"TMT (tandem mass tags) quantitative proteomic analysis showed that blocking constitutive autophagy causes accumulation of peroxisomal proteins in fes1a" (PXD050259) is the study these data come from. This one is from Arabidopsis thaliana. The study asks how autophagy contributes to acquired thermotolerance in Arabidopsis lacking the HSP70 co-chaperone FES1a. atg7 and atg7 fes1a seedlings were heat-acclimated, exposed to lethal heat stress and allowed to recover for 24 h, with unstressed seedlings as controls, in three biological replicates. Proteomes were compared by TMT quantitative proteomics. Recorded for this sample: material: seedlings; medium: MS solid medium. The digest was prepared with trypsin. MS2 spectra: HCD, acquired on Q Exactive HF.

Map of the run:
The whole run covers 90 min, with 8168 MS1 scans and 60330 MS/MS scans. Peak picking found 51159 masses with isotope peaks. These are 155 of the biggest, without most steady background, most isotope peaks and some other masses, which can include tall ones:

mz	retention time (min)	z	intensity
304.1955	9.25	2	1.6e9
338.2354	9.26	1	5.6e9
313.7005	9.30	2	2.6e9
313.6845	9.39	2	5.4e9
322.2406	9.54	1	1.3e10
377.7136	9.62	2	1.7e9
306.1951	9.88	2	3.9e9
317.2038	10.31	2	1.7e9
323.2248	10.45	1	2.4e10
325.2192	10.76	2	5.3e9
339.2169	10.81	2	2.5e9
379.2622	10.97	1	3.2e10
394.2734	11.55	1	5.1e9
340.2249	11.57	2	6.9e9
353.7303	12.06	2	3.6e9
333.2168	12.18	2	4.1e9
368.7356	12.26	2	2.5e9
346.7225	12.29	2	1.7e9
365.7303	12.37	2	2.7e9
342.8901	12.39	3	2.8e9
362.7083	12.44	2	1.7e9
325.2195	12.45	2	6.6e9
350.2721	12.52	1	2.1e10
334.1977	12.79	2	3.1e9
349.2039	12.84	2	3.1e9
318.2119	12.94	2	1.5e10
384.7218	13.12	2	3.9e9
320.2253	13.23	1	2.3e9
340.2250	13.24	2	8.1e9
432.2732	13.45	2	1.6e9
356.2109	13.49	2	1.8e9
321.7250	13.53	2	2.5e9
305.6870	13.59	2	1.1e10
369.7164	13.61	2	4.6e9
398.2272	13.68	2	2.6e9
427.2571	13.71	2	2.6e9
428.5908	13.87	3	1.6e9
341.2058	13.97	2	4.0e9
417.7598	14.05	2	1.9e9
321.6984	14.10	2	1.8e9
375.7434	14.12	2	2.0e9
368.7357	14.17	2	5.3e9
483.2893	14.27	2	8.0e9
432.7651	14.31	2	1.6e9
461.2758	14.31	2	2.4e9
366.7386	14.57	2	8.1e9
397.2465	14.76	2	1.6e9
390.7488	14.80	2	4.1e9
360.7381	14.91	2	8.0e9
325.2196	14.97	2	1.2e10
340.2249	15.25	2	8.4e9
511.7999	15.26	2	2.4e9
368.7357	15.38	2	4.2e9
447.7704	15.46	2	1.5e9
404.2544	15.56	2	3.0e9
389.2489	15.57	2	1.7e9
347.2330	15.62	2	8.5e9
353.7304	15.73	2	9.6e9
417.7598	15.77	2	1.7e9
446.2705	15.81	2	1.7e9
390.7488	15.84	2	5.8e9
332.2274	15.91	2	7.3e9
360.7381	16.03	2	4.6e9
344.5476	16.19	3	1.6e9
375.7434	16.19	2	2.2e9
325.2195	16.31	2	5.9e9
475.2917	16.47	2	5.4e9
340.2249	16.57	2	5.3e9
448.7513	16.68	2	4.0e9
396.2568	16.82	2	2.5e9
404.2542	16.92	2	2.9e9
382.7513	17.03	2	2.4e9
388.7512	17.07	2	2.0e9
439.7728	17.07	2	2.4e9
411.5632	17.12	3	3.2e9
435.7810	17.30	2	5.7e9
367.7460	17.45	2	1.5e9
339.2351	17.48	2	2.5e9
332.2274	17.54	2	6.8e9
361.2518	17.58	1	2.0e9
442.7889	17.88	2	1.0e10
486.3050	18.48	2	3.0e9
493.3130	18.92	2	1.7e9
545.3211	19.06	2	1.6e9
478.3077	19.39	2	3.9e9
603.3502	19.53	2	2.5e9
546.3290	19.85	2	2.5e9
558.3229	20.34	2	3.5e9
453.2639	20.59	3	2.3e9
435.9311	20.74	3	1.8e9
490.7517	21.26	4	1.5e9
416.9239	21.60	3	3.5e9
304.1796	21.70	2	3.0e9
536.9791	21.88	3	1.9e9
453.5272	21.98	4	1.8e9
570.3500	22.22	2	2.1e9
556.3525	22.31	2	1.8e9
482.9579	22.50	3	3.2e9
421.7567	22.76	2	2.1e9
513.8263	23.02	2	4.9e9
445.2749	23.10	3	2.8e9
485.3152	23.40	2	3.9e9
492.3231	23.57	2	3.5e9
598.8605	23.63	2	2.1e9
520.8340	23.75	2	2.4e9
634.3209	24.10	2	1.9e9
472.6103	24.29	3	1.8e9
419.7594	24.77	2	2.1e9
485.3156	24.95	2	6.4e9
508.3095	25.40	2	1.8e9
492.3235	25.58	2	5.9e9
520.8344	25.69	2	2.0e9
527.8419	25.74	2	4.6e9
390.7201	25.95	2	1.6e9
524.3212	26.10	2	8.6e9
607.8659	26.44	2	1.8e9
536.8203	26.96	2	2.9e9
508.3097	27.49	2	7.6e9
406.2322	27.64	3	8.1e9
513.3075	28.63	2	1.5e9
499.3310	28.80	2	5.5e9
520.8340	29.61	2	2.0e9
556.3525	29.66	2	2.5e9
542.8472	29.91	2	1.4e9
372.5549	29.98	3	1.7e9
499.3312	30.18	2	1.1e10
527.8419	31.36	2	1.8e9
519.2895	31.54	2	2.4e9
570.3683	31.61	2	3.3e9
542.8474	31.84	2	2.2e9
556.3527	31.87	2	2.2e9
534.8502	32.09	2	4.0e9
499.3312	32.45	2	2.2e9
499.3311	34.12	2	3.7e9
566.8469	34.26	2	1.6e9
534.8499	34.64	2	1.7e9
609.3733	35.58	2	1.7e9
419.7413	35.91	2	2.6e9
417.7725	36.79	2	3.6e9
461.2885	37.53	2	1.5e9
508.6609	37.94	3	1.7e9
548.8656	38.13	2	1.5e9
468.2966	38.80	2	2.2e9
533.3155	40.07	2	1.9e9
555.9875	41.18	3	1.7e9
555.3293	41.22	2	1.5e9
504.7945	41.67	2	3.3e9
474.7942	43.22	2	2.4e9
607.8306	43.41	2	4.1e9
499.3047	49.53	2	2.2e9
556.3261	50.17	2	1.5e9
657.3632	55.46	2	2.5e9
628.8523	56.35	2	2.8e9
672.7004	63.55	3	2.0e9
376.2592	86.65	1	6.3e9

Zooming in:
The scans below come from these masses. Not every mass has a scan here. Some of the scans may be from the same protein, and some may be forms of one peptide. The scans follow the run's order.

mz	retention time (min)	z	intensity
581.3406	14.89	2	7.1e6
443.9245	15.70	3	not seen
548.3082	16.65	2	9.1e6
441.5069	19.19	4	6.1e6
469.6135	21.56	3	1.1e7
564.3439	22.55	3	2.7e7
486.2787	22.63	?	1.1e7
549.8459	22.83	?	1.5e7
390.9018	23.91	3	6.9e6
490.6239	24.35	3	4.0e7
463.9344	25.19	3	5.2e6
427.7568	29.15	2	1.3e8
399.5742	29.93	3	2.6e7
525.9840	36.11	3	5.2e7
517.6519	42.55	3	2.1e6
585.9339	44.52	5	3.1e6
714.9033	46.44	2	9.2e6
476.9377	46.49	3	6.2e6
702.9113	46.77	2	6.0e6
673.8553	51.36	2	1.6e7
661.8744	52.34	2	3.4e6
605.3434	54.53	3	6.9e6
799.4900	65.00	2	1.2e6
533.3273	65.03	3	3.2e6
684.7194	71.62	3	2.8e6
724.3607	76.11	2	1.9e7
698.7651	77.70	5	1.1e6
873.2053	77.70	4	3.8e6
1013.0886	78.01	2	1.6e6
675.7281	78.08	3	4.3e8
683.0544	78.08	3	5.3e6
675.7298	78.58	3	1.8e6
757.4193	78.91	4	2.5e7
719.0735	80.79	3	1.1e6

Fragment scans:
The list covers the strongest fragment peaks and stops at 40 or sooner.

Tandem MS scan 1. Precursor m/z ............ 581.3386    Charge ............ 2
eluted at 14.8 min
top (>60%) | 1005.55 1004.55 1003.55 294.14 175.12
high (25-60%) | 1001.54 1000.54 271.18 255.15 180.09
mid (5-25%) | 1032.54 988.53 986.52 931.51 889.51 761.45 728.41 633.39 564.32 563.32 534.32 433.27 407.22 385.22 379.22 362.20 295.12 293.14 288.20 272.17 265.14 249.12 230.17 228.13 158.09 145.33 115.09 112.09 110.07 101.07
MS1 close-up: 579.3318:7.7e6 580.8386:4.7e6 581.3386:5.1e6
Leading candidate: (tmtpro)-QTVQQPR picked at isotope +1 - 0.99
Labelled peaks: y1+ at 175.12, y2-NH3+ at 255.15, b2+ at 534.32, y1-NH3+ at 158.09, y2+ at 272.17, b3+ at 633.39, b4+ at 761.45, b1+ at 433.27, imm(R-NH3) at 112.09, imm(Q) at 101.07, y6+ at 728.41, b5+ at 889.51

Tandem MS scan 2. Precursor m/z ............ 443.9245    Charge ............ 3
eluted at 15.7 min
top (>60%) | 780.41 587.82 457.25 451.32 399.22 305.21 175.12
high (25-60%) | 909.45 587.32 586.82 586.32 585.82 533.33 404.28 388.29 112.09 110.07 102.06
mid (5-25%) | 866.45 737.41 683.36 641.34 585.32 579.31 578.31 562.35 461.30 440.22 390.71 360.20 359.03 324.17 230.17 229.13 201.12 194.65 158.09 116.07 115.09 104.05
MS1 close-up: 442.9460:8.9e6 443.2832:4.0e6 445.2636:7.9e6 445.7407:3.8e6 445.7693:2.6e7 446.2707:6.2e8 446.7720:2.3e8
Leading candidate: (tmtpro)-VEPSRPGGAR - 0.99
Labelled peaks: y5+ at 457.25, y8++ at 399.22, y1+ at 175.12, tag ion at 305.21, y8-NH3+ at 780.41, b2+ at 533.33, b1+ at 404.28, imm(R-NH3) at 112.09, y9-NH3+ at 909.45, imm(E) at 102.06, y1-NH3+ at 158.09, y7-NH3+ at 683.36, y4+ at 360.20, y5-NH3+ at 440.22, y8-NH3++ at 390.71, y5++ at 229.13

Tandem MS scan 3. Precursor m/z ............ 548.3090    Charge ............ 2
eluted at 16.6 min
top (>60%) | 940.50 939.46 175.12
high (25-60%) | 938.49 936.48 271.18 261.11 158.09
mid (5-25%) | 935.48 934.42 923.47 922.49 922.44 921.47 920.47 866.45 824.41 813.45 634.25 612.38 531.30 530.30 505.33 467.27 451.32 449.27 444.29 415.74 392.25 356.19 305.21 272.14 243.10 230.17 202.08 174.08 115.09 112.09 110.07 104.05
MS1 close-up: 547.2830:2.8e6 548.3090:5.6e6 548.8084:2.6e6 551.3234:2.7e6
Leading candidate: (tmtpro)-SITNSNR - 0.90
Labelled peaks: y1+ at 175.12, y1-NH3+ at 158.09, imm(R-NH3) at 112.09, tag ion at 305.21, b1+ at 392.25, y2-NH3+ at 272.14, b2+ at 505.33

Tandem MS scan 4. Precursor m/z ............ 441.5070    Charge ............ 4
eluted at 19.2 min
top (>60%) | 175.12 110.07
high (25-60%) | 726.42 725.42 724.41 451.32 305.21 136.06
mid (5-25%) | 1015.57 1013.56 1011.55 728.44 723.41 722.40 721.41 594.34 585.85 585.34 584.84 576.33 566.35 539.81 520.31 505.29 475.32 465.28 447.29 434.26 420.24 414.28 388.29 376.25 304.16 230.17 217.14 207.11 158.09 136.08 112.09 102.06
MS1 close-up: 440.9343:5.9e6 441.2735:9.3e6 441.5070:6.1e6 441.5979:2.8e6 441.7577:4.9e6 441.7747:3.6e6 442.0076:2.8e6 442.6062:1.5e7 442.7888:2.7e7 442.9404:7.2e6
Leading candidate: (tmtpro)-EAESLHQGK(tmtpro)R - 0.40 or something unlisted - 0.60
Labelled peaks: imm(H) at 110.07, y1+ at 175.12, tag ion at 305.21, y8+++ at 420.24, b1+ at 434.26, y1-NH3+ at 158.09, imm(E) at 102.06, b2+ at 505.29, y5++ at 465.28, imm(R-NH3) at 112.09

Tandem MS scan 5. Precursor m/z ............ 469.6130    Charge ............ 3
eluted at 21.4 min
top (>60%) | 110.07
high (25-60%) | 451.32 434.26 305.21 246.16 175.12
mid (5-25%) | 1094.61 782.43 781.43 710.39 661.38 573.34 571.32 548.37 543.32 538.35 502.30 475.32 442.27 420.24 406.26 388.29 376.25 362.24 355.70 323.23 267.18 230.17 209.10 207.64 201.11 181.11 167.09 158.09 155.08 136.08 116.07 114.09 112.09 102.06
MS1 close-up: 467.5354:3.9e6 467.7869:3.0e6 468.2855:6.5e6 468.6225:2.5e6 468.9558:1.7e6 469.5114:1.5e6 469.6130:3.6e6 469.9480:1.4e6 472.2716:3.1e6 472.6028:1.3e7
Leading candidate: not identified

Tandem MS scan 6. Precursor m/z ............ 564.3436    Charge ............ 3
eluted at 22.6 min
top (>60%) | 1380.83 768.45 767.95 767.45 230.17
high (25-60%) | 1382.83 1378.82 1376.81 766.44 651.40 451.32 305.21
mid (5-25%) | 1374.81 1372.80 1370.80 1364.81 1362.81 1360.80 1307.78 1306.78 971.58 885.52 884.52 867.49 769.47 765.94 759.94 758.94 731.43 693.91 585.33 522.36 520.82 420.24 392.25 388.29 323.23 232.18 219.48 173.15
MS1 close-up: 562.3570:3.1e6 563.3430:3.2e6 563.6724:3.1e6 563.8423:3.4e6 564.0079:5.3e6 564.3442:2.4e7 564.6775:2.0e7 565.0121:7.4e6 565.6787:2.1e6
Leading candidate: (tmtpro)-SK(tmtpro)TDEAK(tmtpro) - 0.99
Labelled peaks: y1+ at 451.32, tag ion at 305.21, y3+ at 651.40, y2+ at 522.36, b4++ at 520.82, b1+ at 392.25, b5++ at 585.33

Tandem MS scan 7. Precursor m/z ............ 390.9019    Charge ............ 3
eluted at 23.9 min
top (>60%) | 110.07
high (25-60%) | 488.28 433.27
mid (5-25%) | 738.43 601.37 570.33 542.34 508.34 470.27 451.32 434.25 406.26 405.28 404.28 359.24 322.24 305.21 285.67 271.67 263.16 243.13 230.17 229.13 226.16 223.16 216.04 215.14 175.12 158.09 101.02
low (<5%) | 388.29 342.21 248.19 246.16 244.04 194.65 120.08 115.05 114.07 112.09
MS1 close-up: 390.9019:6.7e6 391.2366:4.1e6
Leading candidate: (tmtpro)-QHIELAR - 0.50 or (tmtpro)-QHLELAR - 0.50
The sequence fits with Ile and with Leu.
Labelled peaks, assuming the first: imm(H) at 110.07, b1+ at 433.27, y4+ at 488.28, y1+ at 175.12, tag ion at 305.21, y5+ at 601.37, a1+ at 405.28, y3+ at 359.24, b2+ at 570.33, y2-NH3+ at 229.13, y1-NH3+ at 158.09, int(IE) at 243.13, int(IE-CO) at 215.14, y6+ at 738.43, a2+ at 542.34, b2++ at 285.67, y4-H2O+ at 470.27, b3++ at 342.21, y2+ at 246.16, imm(R-NH3) at 112.09

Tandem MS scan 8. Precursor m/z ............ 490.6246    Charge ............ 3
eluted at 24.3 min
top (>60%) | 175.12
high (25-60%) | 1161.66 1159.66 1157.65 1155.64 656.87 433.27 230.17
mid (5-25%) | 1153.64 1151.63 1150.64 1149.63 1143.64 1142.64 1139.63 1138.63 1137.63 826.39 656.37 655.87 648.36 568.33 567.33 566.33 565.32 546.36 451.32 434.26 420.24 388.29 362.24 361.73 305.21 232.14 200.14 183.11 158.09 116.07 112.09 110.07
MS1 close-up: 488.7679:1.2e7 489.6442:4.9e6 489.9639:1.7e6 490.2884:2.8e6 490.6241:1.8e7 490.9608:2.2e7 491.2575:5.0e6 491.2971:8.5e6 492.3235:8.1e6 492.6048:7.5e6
Leading candidate: (tmtpro)-GALSDK(tmtpro)DR - 0.95
Labelled peaks: y1+ at 175.12, b2+ at 433.27, tag ion at 305.21, imm(R-NH3) at 112.09, y1-NH3+ at 158.09, b1+ at 362.24, y3++ at 361.73, b3+ at 546.36

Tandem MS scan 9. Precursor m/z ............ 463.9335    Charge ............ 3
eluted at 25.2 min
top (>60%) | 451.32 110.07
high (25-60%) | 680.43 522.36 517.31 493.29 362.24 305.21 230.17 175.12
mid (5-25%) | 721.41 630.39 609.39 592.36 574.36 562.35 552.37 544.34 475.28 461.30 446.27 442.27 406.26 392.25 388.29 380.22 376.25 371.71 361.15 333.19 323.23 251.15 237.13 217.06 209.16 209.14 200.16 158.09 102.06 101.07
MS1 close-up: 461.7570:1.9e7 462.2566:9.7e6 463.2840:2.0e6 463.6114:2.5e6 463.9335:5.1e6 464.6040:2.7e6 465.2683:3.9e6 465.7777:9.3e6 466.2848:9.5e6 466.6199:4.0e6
Leading candidate: (tmtpro)-STVEM(ox)AK(tmtpro) - 0.90
Labelled peaks: y1+ at 451.32, tag ion at 305.21, y2+ at 522.36, b2+ at 493.29, imm(E) at 102.06, b1+ at 392.25, b3+ at 592.36, b4+ at 721.41, b3-H2O+ at 574.36, b2-H2O+ at 475.28

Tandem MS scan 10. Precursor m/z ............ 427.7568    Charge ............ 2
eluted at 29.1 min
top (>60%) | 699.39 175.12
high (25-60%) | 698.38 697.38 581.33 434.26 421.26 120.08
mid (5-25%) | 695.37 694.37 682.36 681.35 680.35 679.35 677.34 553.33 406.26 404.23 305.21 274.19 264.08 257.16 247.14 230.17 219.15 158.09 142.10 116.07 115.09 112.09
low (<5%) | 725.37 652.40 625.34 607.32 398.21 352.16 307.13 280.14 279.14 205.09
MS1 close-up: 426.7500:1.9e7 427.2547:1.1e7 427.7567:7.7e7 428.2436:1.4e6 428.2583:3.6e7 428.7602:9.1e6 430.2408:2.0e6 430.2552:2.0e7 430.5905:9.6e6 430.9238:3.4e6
Leading candidate: no reliable match

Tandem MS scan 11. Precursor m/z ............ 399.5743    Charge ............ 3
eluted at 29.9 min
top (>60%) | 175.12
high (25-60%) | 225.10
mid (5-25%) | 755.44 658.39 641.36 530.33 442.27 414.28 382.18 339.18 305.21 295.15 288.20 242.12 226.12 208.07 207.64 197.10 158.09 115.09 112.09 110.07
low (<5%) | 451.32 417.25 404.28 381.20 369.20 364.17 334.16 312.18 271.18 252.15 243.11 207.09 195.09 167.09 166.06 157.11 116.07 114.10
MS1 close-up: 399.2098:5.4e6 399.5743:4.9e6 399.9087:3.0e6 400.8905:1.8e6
Leading candidate: (tmtpro)-HPQLELR - 0.99
Labelled peaks: y1+ at 175.12, imm(H) at 110.07, y1-NH3+ at 158.09, tag ion at 305.21, a1+ at 414.28, y2+ at 288.20, b1+ at 442.27, y4+ at 530.33, y5+ at 658.39, int(PQ) at 226.12, y5-NH3+ at 641.36, y6+ at 755.44, imm(R-NH3) at 112.09, y1-H2O+ at 157.11, y3+ at 417.25, y2-NH3+ at 271.18

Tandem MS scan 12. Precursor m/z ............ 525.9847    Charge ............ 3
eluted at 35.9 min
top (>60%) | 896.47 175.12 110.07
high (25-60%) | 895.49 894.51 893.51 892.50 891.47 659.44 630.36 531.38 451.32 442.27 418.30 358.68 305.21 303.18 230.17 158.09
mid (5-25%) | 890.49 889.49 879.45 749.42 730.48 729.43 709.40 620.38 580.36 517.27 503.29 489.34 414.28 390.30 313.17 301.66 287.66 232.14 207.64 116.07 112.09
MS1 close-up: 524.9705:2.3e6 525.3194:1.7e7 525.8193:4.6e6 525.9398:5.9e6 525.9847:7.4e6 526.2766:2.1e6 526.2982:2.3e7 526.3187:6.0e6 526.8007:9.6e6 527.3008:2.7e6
Leading candidate: (tmtpro)-LIQAHEEK(tmtpro) - 0.99
Labelled peaks: imm(H) at 110.07, b1+ at 418.30, tag ion at 305.21, y1+ at 451.32, b3+ at 659.44, b2+ at 531.38, y3+ at 709.40, b4+ at 730.48, y2+ at 580.36, a1+ at 390.30

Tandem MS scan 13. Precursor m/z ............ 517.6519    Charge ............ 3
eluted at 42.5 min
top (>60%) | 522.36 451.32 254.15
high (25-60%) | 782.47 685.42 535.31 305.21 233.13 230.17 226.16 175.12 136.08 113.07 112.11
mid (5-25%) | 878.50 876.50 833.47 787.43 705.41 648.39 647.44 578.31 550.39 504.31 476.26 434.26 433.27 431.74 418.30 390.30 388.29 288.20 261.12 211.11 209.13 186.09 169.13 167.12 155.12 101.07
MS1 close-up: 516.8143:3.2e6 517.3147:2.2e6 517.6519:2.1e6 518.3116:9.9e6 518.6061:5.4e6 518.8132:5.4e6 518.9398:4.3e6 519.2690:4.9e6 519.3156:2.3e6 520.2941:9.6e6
Leading candidate: (tmtpro)-ETLGQAPVK(tmtpro) - 0.99
Labelled peaks: y1+ at 451.32, tag ion at 305.21, b2+ at 535.31, y3+ at 647.44, y2+ at 550.39, b3+ at 648.39, b4+ at 705.41, b1+ at 434.26, imm(Q) at 101.07, b5+ at 833.47

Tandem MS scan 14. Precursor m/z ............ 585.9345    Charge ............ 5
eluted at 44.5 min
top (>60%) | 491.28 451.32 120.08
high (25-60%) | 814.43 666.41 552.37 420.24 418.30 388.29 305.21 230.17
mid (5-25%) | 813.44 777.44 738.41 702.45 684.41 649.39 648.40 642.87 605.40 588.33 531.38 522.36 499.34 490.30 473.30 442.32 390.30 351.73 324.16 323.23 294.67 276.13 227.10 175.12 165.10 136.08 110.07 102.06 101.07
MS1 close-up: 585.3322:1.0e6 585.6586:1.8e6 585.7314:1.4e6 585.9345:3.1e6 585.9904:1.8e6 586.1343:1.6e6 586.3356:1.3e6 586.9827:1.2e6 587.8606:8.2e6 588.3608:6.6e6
Leading candidate: (tmtpro)-ILSSK(tmtpro)DDEGSDGDNK(tmtpro)K(tmtpro) picked at isotope +1 - 0.99
Labelled peaks: y1+ at 451.32, tag ion at 305.21, b1+ at 418.30, b2+ at 531.38, b9++ at 777.44, imm(E) at 102.06, y6++ at 642.87, y3++ at 499.34, y2++ at 442.32, a1+ at 390.30

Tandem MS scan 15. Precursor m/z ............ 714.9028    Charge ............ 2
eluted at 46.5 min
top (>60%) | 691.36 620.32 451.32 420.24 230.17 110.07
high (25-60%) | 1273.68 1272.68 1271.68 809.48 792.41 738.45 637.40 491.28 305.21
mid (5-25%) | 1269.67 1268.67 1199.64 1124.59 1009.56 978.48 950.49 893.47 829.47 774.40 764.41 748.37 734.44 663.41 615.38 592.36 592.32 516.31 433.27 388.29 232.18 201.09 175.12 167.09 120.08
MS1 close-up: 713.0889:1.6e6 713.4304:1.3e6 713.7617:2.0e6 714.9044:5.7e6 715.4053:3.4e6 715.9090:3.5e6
Leading candidate: (tmtpro)-DAEATWK(tmtpro) - 0.99
Labelled peaks: y1+ at 451.32, b1+ at 420.24, b3+ at 620.32, b4+ at 691.36, b5+ at 792.41, y2+ at 637.40, tag ion at 305.21, y3+ at 738.45, b2+ at 491.28, y4+ at 809.48, b5-H2O+ at 774.40, y6+ at 1009.56, b6+ at 978.48, a6+ at 950.49, a5+ at 764.41, int(AE) at 201.09

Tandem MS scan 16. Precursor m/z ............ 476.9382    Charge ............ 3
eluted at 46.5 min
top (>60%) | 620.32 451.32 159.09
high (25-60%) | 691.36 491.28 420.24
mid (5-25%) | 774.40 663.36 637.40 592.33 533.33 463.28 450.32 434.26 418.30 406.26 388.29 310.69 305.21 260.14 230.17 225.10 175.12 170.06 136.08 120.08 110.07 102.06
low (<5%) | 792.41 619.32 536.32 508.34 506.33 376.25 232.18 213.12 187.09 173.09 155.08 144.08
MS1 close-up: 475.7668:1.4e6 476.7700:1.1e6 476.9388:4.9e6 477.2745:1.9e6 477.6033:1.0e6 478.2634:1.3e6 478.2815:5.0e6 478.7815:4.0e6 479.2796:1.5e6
Same neutral mass as scan 15, at another charge and at about the same time. The peaks in common include scan 15's b1+, b2+, b3+, b4+, b5+, y1+ and y2+.
Leading candidate: (tmtpro)-DAEATWK(tmtpro) - 0.99
Labelled peaks: y1+ at 451.32, imm(W) at 159.09, b3+ at 620.32, b1+ at 420.24, b2+ at 491.28, b4+ at 691.36, tag ion at 305.21, y2+ at 637.40, imm(E) at 102.06, y2-NH3++ at 310.69, a3+ at 592.33, b5-H2O+ at 774.40, a4+ at 663.36, a2+ at 463.28, b5+ at 792.41, int(AT-H2O) at 155.08, int(AT) at 173.09

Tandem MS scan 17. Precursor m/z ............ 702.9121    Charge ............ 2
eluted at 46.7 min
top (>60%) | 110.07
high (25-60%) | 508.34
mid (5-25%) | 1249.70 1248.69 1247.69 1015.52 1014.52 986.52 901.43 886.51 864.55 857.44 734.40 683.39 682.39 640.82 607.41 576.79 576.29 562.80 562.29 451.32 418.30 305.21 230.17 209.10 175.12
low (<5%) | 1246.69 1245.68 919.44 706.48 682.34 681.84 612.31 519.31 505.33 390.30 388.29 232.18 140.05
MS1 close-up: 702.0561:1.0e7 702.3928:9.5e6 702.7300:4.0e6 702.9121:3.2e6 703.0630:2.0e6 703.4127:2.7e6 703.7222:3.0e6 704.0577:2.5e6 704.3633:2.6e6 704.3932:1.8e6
Leading candidate: (tmtpro)-VDIQGAQTLR - 0.60 or something unlisted - 0.40
Labelled peaks: tag ion at 305.21, y8+ at 886.51, y1+ at 175.12, b2+ at 519.31

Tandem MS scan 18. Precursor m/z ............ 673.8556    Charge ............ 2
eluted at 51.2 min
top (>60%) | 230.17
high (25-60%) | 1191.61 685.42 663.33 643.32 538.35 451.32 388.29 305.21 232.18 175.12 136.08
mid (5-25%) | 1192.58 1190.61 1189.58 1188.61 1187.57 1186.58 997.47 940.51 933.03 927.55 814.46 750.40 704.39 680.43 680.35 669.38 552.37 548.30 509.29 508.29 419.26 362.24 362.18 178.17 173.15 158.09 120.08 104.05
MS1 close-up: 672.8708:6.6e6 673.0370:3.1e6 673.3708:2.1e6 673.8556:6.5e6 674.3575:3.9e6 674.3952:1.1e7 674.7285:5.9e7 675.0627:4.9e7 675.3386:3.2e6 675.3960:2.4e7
Leading candidate: (tmtpro)-GINDTYFGR - 0.90
Labelled peaks: y5+ at 643.32, tag ion at 305.21, y1+ at 175.12, imm(Y) at 136.08, imm(F) at 120.08, b4+ at 704.39, y1-NH3+ at 158.09, y3-NH3+ at 362.18, b1+ at 362.24
Probably co-isolated: (tmtpro)-NEDK(tmtpro)LEFSK(tmtpro), charge 3, m/z 674.73; its peaks: y1+ at 451.32, y2+ at 538.35, b2+ at 548.30, b3+ at 663.33, y3+ at 685.42, y4+ at 814.46, y5+ at 927.55

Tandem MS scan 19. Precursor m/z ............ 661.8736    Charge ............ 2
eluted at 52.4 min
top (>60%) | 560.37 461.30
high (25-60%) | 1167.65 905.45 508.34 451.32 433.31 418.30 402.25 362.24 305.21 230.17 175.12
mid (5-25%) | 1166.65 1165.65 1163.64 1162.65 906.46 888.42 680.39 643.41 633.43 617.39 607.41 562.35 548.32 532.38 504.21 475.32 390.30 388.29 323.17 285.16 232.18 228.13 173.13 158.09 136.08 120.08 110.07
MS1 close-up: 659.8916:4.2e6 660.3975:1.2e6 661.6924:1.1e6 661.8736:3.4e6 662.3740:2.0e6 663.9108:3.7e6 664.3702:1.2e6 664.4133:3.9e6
Leading candidate: (tmtpro)-LPGYADNIR - 0.90
Labelled peaks: tag ion at 305.21, b1+ at 418.30, y3+ at 402.25, y1+ at 175.12, y8+ at 905.45, a1+ at 390.30, imm(Y) at 136.08, y8-NH3+ at 888.42, y1-NH3+ at 158.09

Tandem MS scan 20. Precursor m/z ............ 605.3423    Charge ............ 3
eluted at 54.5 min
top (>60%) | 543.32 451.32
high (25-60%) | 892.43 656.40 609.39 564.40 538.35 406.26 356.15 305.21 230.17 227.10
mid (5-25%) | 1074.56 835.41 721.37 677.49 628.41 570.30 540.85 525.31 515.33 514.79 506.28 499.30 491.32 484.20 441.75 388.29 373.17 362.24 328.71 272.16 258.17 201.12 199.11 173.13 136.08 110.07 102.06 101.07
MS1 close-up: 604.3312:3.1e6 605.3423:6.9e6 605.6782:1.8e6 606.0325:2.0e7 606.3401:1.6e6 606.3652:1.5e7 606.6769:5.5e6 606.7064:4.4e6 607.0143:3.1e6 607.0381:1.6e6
Leading candidate: (tmtpro)-SVDDGGGLSLASK(tmtpro) - 0.99
Labelled peaks: y1+ at 451.32, b7+ at 892.43, y2+ at 538.35, y3+ at 609.39, tag ion at 305.21, b6+ at 835.41, b4+ at 721.37, b2+ at 491.32

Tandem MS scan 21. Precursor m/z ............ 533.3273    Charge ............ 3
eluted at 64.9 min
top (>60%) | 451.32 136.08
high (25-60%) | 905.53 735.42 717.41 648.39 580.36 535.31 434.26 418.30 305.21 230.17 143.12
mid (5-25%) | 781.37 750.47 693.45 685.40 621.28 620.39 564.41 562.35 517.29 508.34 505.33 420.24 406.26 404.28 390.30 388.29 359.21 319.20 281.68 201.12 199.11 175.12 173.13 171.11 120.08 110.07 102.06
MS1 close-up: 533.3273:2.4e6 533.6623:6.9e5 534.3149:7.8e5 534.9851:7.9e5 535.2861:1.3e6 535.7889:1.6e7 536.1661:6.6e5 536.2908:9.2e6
Leading candidate: (tmtpro)-ETISLGLEK(tmtpro) - 0.99
Labelled peaks: y1+ at 451.32, y2+ at 580.36, b1+ at 434.26, b2+ at 535.31, b4+ at 735.42, tag ion at 305.21, b4-H2O+ at 717.41, b3+ at 648.39, b6+ at 905.53, int(LG-CO) at 143.12, imm(E) at 102.06, y4+ at 750.47, y2-H2O+ at 562.35, int(IS-CO) at 173.13, int(LG) at 171.11, int(IS) at 201.12, b2-H2O+ at 517.29, y3+ at 693.45, a3+ at 620.39, y2-H2O++ at 281.68, a1+ at 406.26

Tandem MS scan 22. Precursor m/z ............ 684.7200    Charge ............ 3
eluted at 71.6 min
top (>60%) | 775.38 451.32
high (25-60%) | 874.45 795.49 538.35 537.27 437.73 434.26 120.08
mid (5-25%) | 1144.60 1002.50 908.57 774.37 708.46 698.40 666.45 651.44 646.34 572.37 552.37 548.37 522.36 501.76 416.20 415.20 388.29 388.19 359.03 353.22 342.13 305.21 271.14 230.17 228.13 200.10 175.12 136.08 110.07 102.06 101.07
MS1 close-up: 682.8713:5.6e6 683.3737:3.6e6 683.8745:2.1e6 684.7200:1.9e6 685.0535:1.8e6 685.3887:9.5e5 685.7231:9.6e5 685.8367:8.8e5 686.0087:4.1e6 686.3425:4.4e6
Leading candidate: (tmtpro)-EPDEVQAAISGISK(tmtpro) - 0.99
Labelled peaks: b4+ at 775.38, y1+ at 451.32, y2+ at 538.35, b5+ at 874.45, b1+ at 434.26, y5+ at 795.49, y4+ at 708.46, imm(Q) at 101.07, tag ion at 305.21, b3+ at 646.34, int(VQ) at 228.13, imm(E) at 102.06, int(QA) at 200.10, y3+ at 651.44, b6+ at 1002.50, y6+ at 908.57, int(QAA) at 271.14, int(PDE) at 342.13

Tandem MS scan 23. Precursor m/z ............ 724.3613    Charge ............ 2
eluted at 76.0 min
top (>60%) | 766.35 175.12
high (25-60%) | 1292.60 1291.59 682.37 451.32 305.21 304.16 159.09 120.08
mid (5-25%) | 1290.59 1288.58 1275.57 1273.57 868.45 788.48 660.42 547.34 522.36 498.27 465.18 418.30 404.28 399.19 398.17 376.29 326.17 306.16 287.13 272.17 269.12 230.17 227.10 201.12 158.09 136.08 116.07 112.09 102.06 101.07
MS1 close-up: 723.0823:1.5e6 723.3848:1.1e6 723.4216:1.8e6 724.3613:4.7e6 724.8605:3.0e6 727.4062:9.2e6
Leading candidate: (tmtpro)-VYDWFEER - 0.99
Labelled peaks: y5+ at 766.35, y1+ at 175.12, y2+ at 304.16, imm(F) at 120.08, b3+ at 682.37, imm(W) at 159.09, tag ion at 305.21, b1+ at 404.28, imm(Y) at 136.08, y1-NH3+ at 158.09, a1+ at 376.29, b4+ at 868.45, imm(R-NH3) at 112.09, imm(E) at 102.06, int(YDW) at 465.18, y2-NH3+ at 287.13

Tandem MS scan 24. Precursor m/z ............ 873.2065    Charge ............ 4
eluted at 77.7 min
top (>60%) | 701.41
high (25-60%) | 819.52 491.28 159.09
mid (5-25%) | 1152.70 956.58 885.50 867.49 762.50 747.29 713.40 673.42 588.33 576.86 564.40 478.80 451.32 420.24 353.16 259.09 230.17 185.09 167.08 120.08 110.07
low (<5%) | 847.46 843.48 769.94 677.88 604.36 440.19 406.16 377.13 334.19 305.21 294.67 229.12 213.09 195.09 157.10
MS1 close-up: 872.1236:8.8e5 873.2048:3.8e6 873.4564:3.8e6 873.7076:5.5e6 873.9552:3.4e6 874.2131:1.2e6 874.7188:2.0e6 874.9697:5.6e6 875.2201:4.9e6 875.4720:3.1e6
Leading candidate: (tmtpro)-DAPLPSWSSSDVEEFIASDPVHGPTLK(tmtpro) - 0.99
Labelled peaks: b4+ at 701.41, imm(W) at 159.09, b2+ at 491.28, y5+ at 819.52, a4+ at 673.42, y1+ at 451.32, b1+ at 420.24, y6++ at 478.80, y4+ at 762.50, imm(H) at 110.07, b6+ at 885.50, y8++ at 576.86, b3+ at 588.33, b6-H2O+ at 867.49, y6+ at 956.58, int(PS) at 185.09, y11++ at 713.40, y8+ at 1152.70, imm(F) at 120.08, y2+ at 564.40, int(EE) at 259.09, int(PS-H2O) at 167.08, int(HG) at 195.09, int(PS-CO) at 157.10, y12++ at 769.94, tag ion at 305.21, int(EEF) at 406.16, y13++ at 843.48, int(VE) at 229.12, int(PVH) at 334.19, int(SSSD) at 377.13, int(DP) at 213.09, y10++ at 677.88

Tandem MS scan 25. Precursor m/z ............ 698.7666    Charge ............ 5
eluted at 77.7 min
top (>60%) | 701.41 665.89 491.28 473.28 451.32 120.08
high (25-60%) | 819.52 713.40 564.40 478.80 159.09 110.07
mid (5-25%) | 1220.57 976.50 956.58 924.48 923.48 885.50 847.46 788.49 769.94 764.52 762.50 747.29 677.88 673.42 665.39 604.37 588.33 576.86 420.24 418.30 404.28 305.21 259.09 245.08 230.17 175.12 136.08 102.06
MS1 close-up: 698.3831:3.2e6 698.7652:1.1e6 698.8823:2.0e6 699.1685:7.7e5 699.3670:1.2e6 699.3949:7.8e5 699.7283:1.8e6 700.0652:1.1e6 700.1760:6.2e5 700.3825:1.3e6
Same neutral mass as scan 24, in a different charge state and at about the same time. Recurring here: that scan's y4+, y5+, y6+, y6++, y8++, y10++, y11++ and y12++.
Leading candidate: (tmtpro)-DAPLPSWSSSDVEEFIASDPVHGPTLK(tmtpro) - 0.99
Labelled peaks: b4+ at 701.41, y1+ at 451.32, imm(F) at 120.08, b2+ at 491.28, y2+ at 564.40, imm(W) at 159.09, y5+ at 819.52, y6++ at 478.80, imm(H) at 110.07, y11++ at 713.40, y4+ at 762.50, y8++ at 576.86, b1+ at 420.24, imm(E) at 102.06, a4+ at 673.42, y10++ at 677.88, b3+ at 588.33, tag ion at 305.21, y12++ at 769.94, int(EE) at 259.09, y6+ at 956.58, b6+ at 885.50

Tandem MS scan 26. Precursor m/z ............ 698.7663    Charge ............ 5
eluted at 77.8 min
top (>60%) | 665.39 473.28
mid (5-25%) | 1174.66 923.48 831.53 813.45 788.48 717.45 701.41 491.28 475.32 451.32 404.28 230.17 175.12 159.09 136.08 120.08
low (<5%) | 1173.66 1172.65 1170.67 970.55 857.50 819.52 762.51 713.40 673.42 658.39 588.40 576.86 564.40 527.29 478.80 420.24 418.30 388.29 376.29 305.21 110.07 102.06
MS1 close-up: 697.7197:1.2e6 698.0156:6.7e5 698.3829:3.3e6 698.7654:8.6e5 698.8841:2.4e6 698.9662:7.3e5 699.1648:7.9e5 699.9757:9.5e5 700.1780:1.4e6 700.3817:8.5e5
The same precursor as scan 25 and at about the same time. Recurring here: that scan's b4+, y1+, y2+, y4+, y5+, y6++, y8++ and y11++.
Leading candidate: (tmtpro)-DAPLPSWSSSDVEEFIASDPVHGPTLK(tmtpro) - 0.90
Labelled peaks: y1+ at 451.32, imm(F) at 120.08, b4+ at 701.41, b2+ at 491.28, imm(W) at 159.09, tag ion at 305.21, y5+ at 819.52, imm(H) at 110.07, y6++ at 478.80, y2+ at 564.40, y8++ at 576.86, y11++ at 713.40, b1+ at 420.24, imm(E) at 102.06, y4+ at 762.51, a4+ at 673.42

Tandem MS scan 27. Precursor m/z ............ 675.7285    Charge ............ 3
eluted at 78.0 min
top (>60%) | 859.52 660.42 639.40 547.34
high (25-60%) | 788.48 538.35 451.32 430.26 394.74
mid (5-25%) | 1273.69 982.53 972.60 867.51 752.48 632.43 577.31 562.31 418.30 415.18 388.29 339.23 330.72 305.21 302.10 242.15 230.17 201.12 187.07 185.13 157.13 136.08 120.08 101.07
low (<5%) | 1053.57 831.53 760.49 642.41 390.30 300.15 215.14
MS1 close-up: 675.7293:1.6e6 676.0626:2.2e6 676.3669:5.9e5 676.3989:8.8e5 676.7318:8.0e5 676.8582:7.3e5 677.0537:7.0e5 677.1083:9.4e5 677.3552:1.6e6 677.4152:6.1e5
Leading candidate: (tmtpro)-LEIQAIADDITSK(tmtpro) - 0.99
Labelled peaks: b2+ at 547.34, b5+ at 859.52, y3+ at 639.40, b3+ at 660.42, y2+ at 538.35, y1+ at 451.32, b4+ at 788.48, imm(Q) at 101.07, b1+ at 418.30, int(ADD) at 302.10, tag ion at 305.21, int(AI) at 185.13, int(AI-CO) at 157.13, int(IQ) at 242.15, b6+ at 972.60, y4+ at 752.48, int(IADD) at 415.18, b9+ at 1273.69, int(AD) at 187.07, y6+ at 982.53, y5+ at 867.51, a3+ at 632.43, a1+ at 390.30, a4+ at 760.49, y7+ at 1053.57, a5+ at 831.53, int(IT) at 215.14, int(IAD) at 300.15, b3-H2O+ at 642.41

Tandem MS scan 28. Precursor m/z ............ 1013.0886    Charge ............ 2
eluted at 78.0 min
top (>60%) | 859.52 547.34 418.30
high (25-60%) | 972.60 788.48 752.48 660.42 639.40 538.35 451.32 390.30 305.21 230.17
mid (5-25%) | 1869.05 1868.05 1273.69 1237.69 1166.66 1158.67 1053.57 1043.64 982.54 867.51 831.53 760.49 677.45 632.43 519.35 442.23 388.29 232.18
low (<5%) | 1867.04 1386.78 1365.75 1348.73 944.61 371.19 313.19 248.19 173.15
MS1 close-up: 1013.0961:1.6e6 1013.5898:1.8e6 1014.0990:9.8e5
The same neutral mass as scan 27, at another charge and at about the same time. Shared peaks include scan 27's b9+, y1+, y2+, y3+, y4+, y5+, y6+ and y7+.
Leading candidate: (tmtpro)-LEIQAIADDITSK(tmtpro) - 0.99
Labelled peaks: b2+ at 547.34, b5+ at 859.52, b1+ at 418.30, b4+ at 788.48, b3+ at 660.42, y3+ at 639.40, y2+ at 538.35, y1+ at 451.32, tag ion at 305.21, b6+ at 972.60, y4+ at 752.48, a1+ at 390.30, y7+ at 1053.57, y5+ at 867.51, b9+ at 1273.69, y6+ at 982.54, a3+ at 632.43, a2+ at 519.35, b8+ at 1158.67, y9+ at 1237.69, y8+ at 1166.66, b7+ at 1043.64, a4+ at 760.49, a5+ at 831.53, int(EIQA) at 442.23, b10+ at 1386.78, int(IQA) at 313.19, a6+ at 944.61, y10+ at 1365.75, y10-NH3+ at 1348.73, int(EIQ) at 371.19

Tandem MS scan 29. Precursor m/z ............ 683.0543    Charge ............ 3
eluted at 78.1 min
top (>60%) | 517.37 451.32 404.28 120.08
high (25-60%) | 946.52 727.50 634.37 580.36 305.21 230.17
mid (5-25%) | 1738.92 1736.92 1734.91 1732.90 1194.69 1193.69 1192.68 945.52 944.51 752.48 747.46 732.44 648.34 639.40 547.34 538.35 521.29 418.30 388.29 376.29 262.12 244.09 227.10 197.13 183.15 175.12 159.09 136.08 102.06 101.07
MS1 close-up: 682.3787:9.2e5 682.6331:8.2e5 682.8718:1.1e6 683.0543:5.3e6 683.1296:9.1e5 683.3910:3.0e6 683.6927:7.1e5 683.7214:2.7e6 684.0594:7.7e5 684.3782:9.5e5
Leading candidate: (tmtpro)-LEIQAIADDITSK(tmtpro) and a sodium ion in place of a proton (+21.982 Da), position not fixed by the fragments - 0.40 or something unlisted - 0.60
Labelled peaks: y1+ at 451.32, tag ion at 305.21, b2+ at 547.34, b1+ at 418.30, imm(E) at 102.06, y3+ at 639.40, imm(Q) at 101.07, y4+ at 752.48, y2+ at 538.35

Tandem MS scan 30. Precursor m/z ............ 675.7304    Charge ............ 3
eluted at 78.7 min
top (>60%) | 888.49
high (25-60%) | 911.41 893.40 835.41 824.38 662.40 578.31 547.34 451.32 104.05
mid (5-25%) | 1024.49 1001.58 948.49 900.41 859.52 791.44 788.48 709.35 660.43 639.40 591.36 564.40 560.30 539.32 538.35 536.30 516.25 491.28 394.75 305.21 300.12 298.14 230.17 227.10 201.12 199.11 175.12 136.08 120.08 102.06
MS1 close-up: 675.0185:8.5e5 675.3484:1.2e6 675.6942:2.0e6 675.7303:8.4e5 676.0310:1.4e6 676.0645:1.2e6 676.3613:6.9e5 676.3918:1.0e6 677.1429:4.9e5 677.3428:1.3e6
Same precursor as scan 27. The peaks in common include scan 27's b2+, b3+, b4+, b5+, y1+, y2+ and y3+.
Leading candidate: (tmtpro)-LEIQAIADDITSK(tmtpro) - 0.99
Labelled peaks: y1+ at 451.32, b2+ at 547.34, y3+ at 639.40, b5+ at 859.52, y2+ at 538.35, b3+ at 660.43, tag ion at 305.21, b4+ at 788.48, imm(E) at 102.06

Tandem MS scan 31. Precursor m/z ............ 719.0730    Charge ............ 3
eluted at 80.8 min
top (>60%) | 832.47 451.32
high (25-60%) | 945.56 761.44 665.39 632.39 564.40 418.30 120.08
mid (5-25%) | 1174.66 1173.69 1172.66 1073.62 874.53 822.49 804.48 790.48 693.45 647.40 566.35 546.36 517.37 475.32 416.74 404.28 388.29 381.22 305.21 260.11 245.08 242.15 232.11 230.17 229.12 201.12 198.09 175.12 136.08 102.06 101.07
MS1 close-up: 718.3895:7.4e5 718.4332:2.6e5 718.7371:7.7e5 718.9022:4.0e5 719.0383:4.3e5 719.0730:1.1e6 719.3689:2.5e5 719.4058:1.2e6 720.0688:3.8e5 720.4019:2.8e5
Leading candidate: (tmtpro)-LVDEALQC(cam)VEELK(tmtpro) picked at isotope +1 - 0.99
Labelled peaks: y1+ at 451.32, b5+ at 832.47, b4+ at 761.44, y2+ at 564.40, b6+ at 945.56, b1+ at 418.30, b3+ at 632.39, y4+ at 822.49, tag ion at 305.21, imm(E) at 102.06, y3+ at 693.45, b2+ at 517.37, imm(Q) at 101.07, int(C(cam)V-CO) at 232.11, y4-H2O+ at 804.48, b7+ at 1073.62, int(VE) at 229.12, int(DE) at 245.08, int(LQ) at 242.15, int(VE-CO) at 201.12, int(C(cam)V) at 260.11

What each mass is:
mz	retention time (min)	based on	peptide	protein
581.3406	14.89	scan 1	(tmtpro)-QTVQQPR picked at isotope +1	EIF(ISO)4G2
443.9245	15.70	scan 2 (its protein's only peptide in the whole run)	(tmtpro)-VEPSRPGGAR	ML5 (rests on one peptide)
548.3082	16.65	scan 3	(tmtpro)-SITNSNR	VPS54
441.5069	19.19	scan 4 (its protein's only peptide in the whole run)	(tmtpro)-EAESLHQGK(tmtpro)R (only a guess)	Cellulose synthase (A0A7G2F7Q9), if the peptide is right (rests on one peptide)
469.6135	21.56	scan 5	unknown	-
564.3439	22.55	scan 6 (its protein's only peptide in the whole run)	(tmtpro)-SK(tmtpro)TDEAK(tmtpro)	hypothetical protein (A0A7G2EE86) (rests on one peptide)
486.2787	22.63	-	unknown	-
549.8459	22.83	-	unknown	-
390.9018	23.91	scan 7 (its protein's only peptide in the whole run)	(tmtpro)-QHIELAR (I or L uncertain)	OVA4 (rests on one peptide)
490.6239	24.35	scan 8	(tmtpro)-GALSDK(tmtpro)DR	EIF(ISO)4G2
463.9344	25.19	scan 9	(tmtpro)-STVEM(ox)AK(tmtpro)	-
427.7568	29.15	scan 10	unknown	-
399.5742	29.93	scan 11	(tmtpro)-HPQLELR	EIF(ISO)4G2
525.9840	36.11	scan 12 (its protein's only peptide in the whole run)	(tmtpro)-LIQAHEEK(tmtpro)	HOZ (rests on one peptide)
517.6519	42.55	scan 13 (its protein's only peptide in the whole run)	(tmtpro)-ETLGQAPVK(tmtpro)	Post-GPI attachment to proteins factor 3 (Q9FX73) (rests on one peptide)
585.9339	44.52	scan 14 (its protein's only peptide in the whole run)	(tmtpro)-ILSSK(tmtpro)DDEGSDGDNK(tmtpro)K(tmtpro) picked at isotope +1	hypothetical protein (A0A7G2EE86) (rests on one peptide)
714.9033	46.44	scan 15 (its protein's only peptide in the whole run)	(tmtpro)-DAEATWK(tmtpro)	ER membrane protein complex subunit 4 (A0A7G2F9S3) (rests on one peptide)
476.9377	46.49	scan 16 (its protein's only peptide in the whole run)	(tmtpro)-DAEATWK(tmtpro)	ER membrane protein complex subunit 4 (A0A7G2F9S3) (rests on one peptide)
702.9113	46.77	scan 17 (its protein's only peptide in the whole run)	(tmtpro)-VDIQGAQTLR (uncertain)	GK3, if the peptide is right (rests on one peptide)
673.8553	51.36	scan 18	(tmtpro)-GINDTYFGR	EIF(ISO)4G2
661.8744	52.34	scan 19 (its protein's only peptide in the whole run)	(tmtpro)-LPGYADNIR	SSL1 (rests on one peptide)
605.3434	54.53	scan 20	(tmtpro)-SVDDGGGLSLASK(tmtpro)	VPS54
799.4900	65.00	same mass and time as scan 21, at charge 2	(tmtpro)-ETISLGLEK(tmtpro)	EIF(ISO)4G2
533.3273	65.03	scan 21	(tmtpro)-ETISLGLEK(tmtpro)	EIF(ISO)4G2
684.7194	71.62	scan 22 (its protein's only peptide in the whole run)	(tmtpro)-EPDEVQAAISGISK(tmtpro)	AAA+ ATPase domain-containing protein (A0A178V5Z4) (rests on one peptide)
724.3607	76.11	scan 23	(tmtpro)-VYDWFEER	petB
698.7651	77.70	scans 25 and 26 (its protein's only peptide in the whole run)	(tmtpro)-DAPLPSWSSSDVEEFIASDPVHGPTLK(tmtpro)	SDH6 (rests on one peptide)
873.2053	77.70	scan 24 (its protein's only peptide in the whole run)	(tmtpro)-DAPLPSWSSSDVEEFIASDPVHGPTLK(tmtpro)	SDH6 (rests on one peptide)
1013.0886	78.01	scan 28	(tmtpro)-LEIQAIADDITSK(tmtpro)	petB
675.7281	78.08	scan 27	(tmtpro)-LEIQAIADDITSK(tmtpro)	petB
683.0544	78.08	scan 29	(tmtpro)-LEIQAIADDITSK(tmtpro) with a sodium ion in place of a proton (+21.982 Da); the site is not settled (only a guess)	petB, if the peptide is right
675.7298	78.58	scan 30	(tmtpro)-LEIQAIADDITSK(tmtpro)	petB
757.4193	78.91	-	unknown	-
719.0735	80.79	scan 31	(tmtpro)-LVDEALQC(cam)VEELK(tmtpro) picked at isotope +1	EIF(ISO)4G2

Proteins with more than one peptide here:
- Scans 1, 8, 11, 18, 21 and 31: 6 peptides of Eukaryotic translation initiation factor isoform 4G-2 (EIF(ISO)4G2, O82233). These scans cover residues 166-173, 364-372, 379-385, 496-502, 599-611 and 622-630 of its 747 residues.
- Scans 3 and 20: 2 peptides of Vacuolar protein sorting-associated protein 54, chloroplastic (VPS54, F4JT76). These scans cover residues 11-17 and 439-451 of its 1034 residues.
- Scans 6 and 14: 2 peptides of hypothetical protein (AT9943_LOCUS7823, A0A7G2EE86). These scans cover residues 80-95 and 98-104 of its 891 residues.
- Scans 23, 27, 28 and 30: 2 peptides of Cytochrome b6 (petB, P56773). These scans cover residues 4-24 of its 215 residues. Scan 29 may belong here too.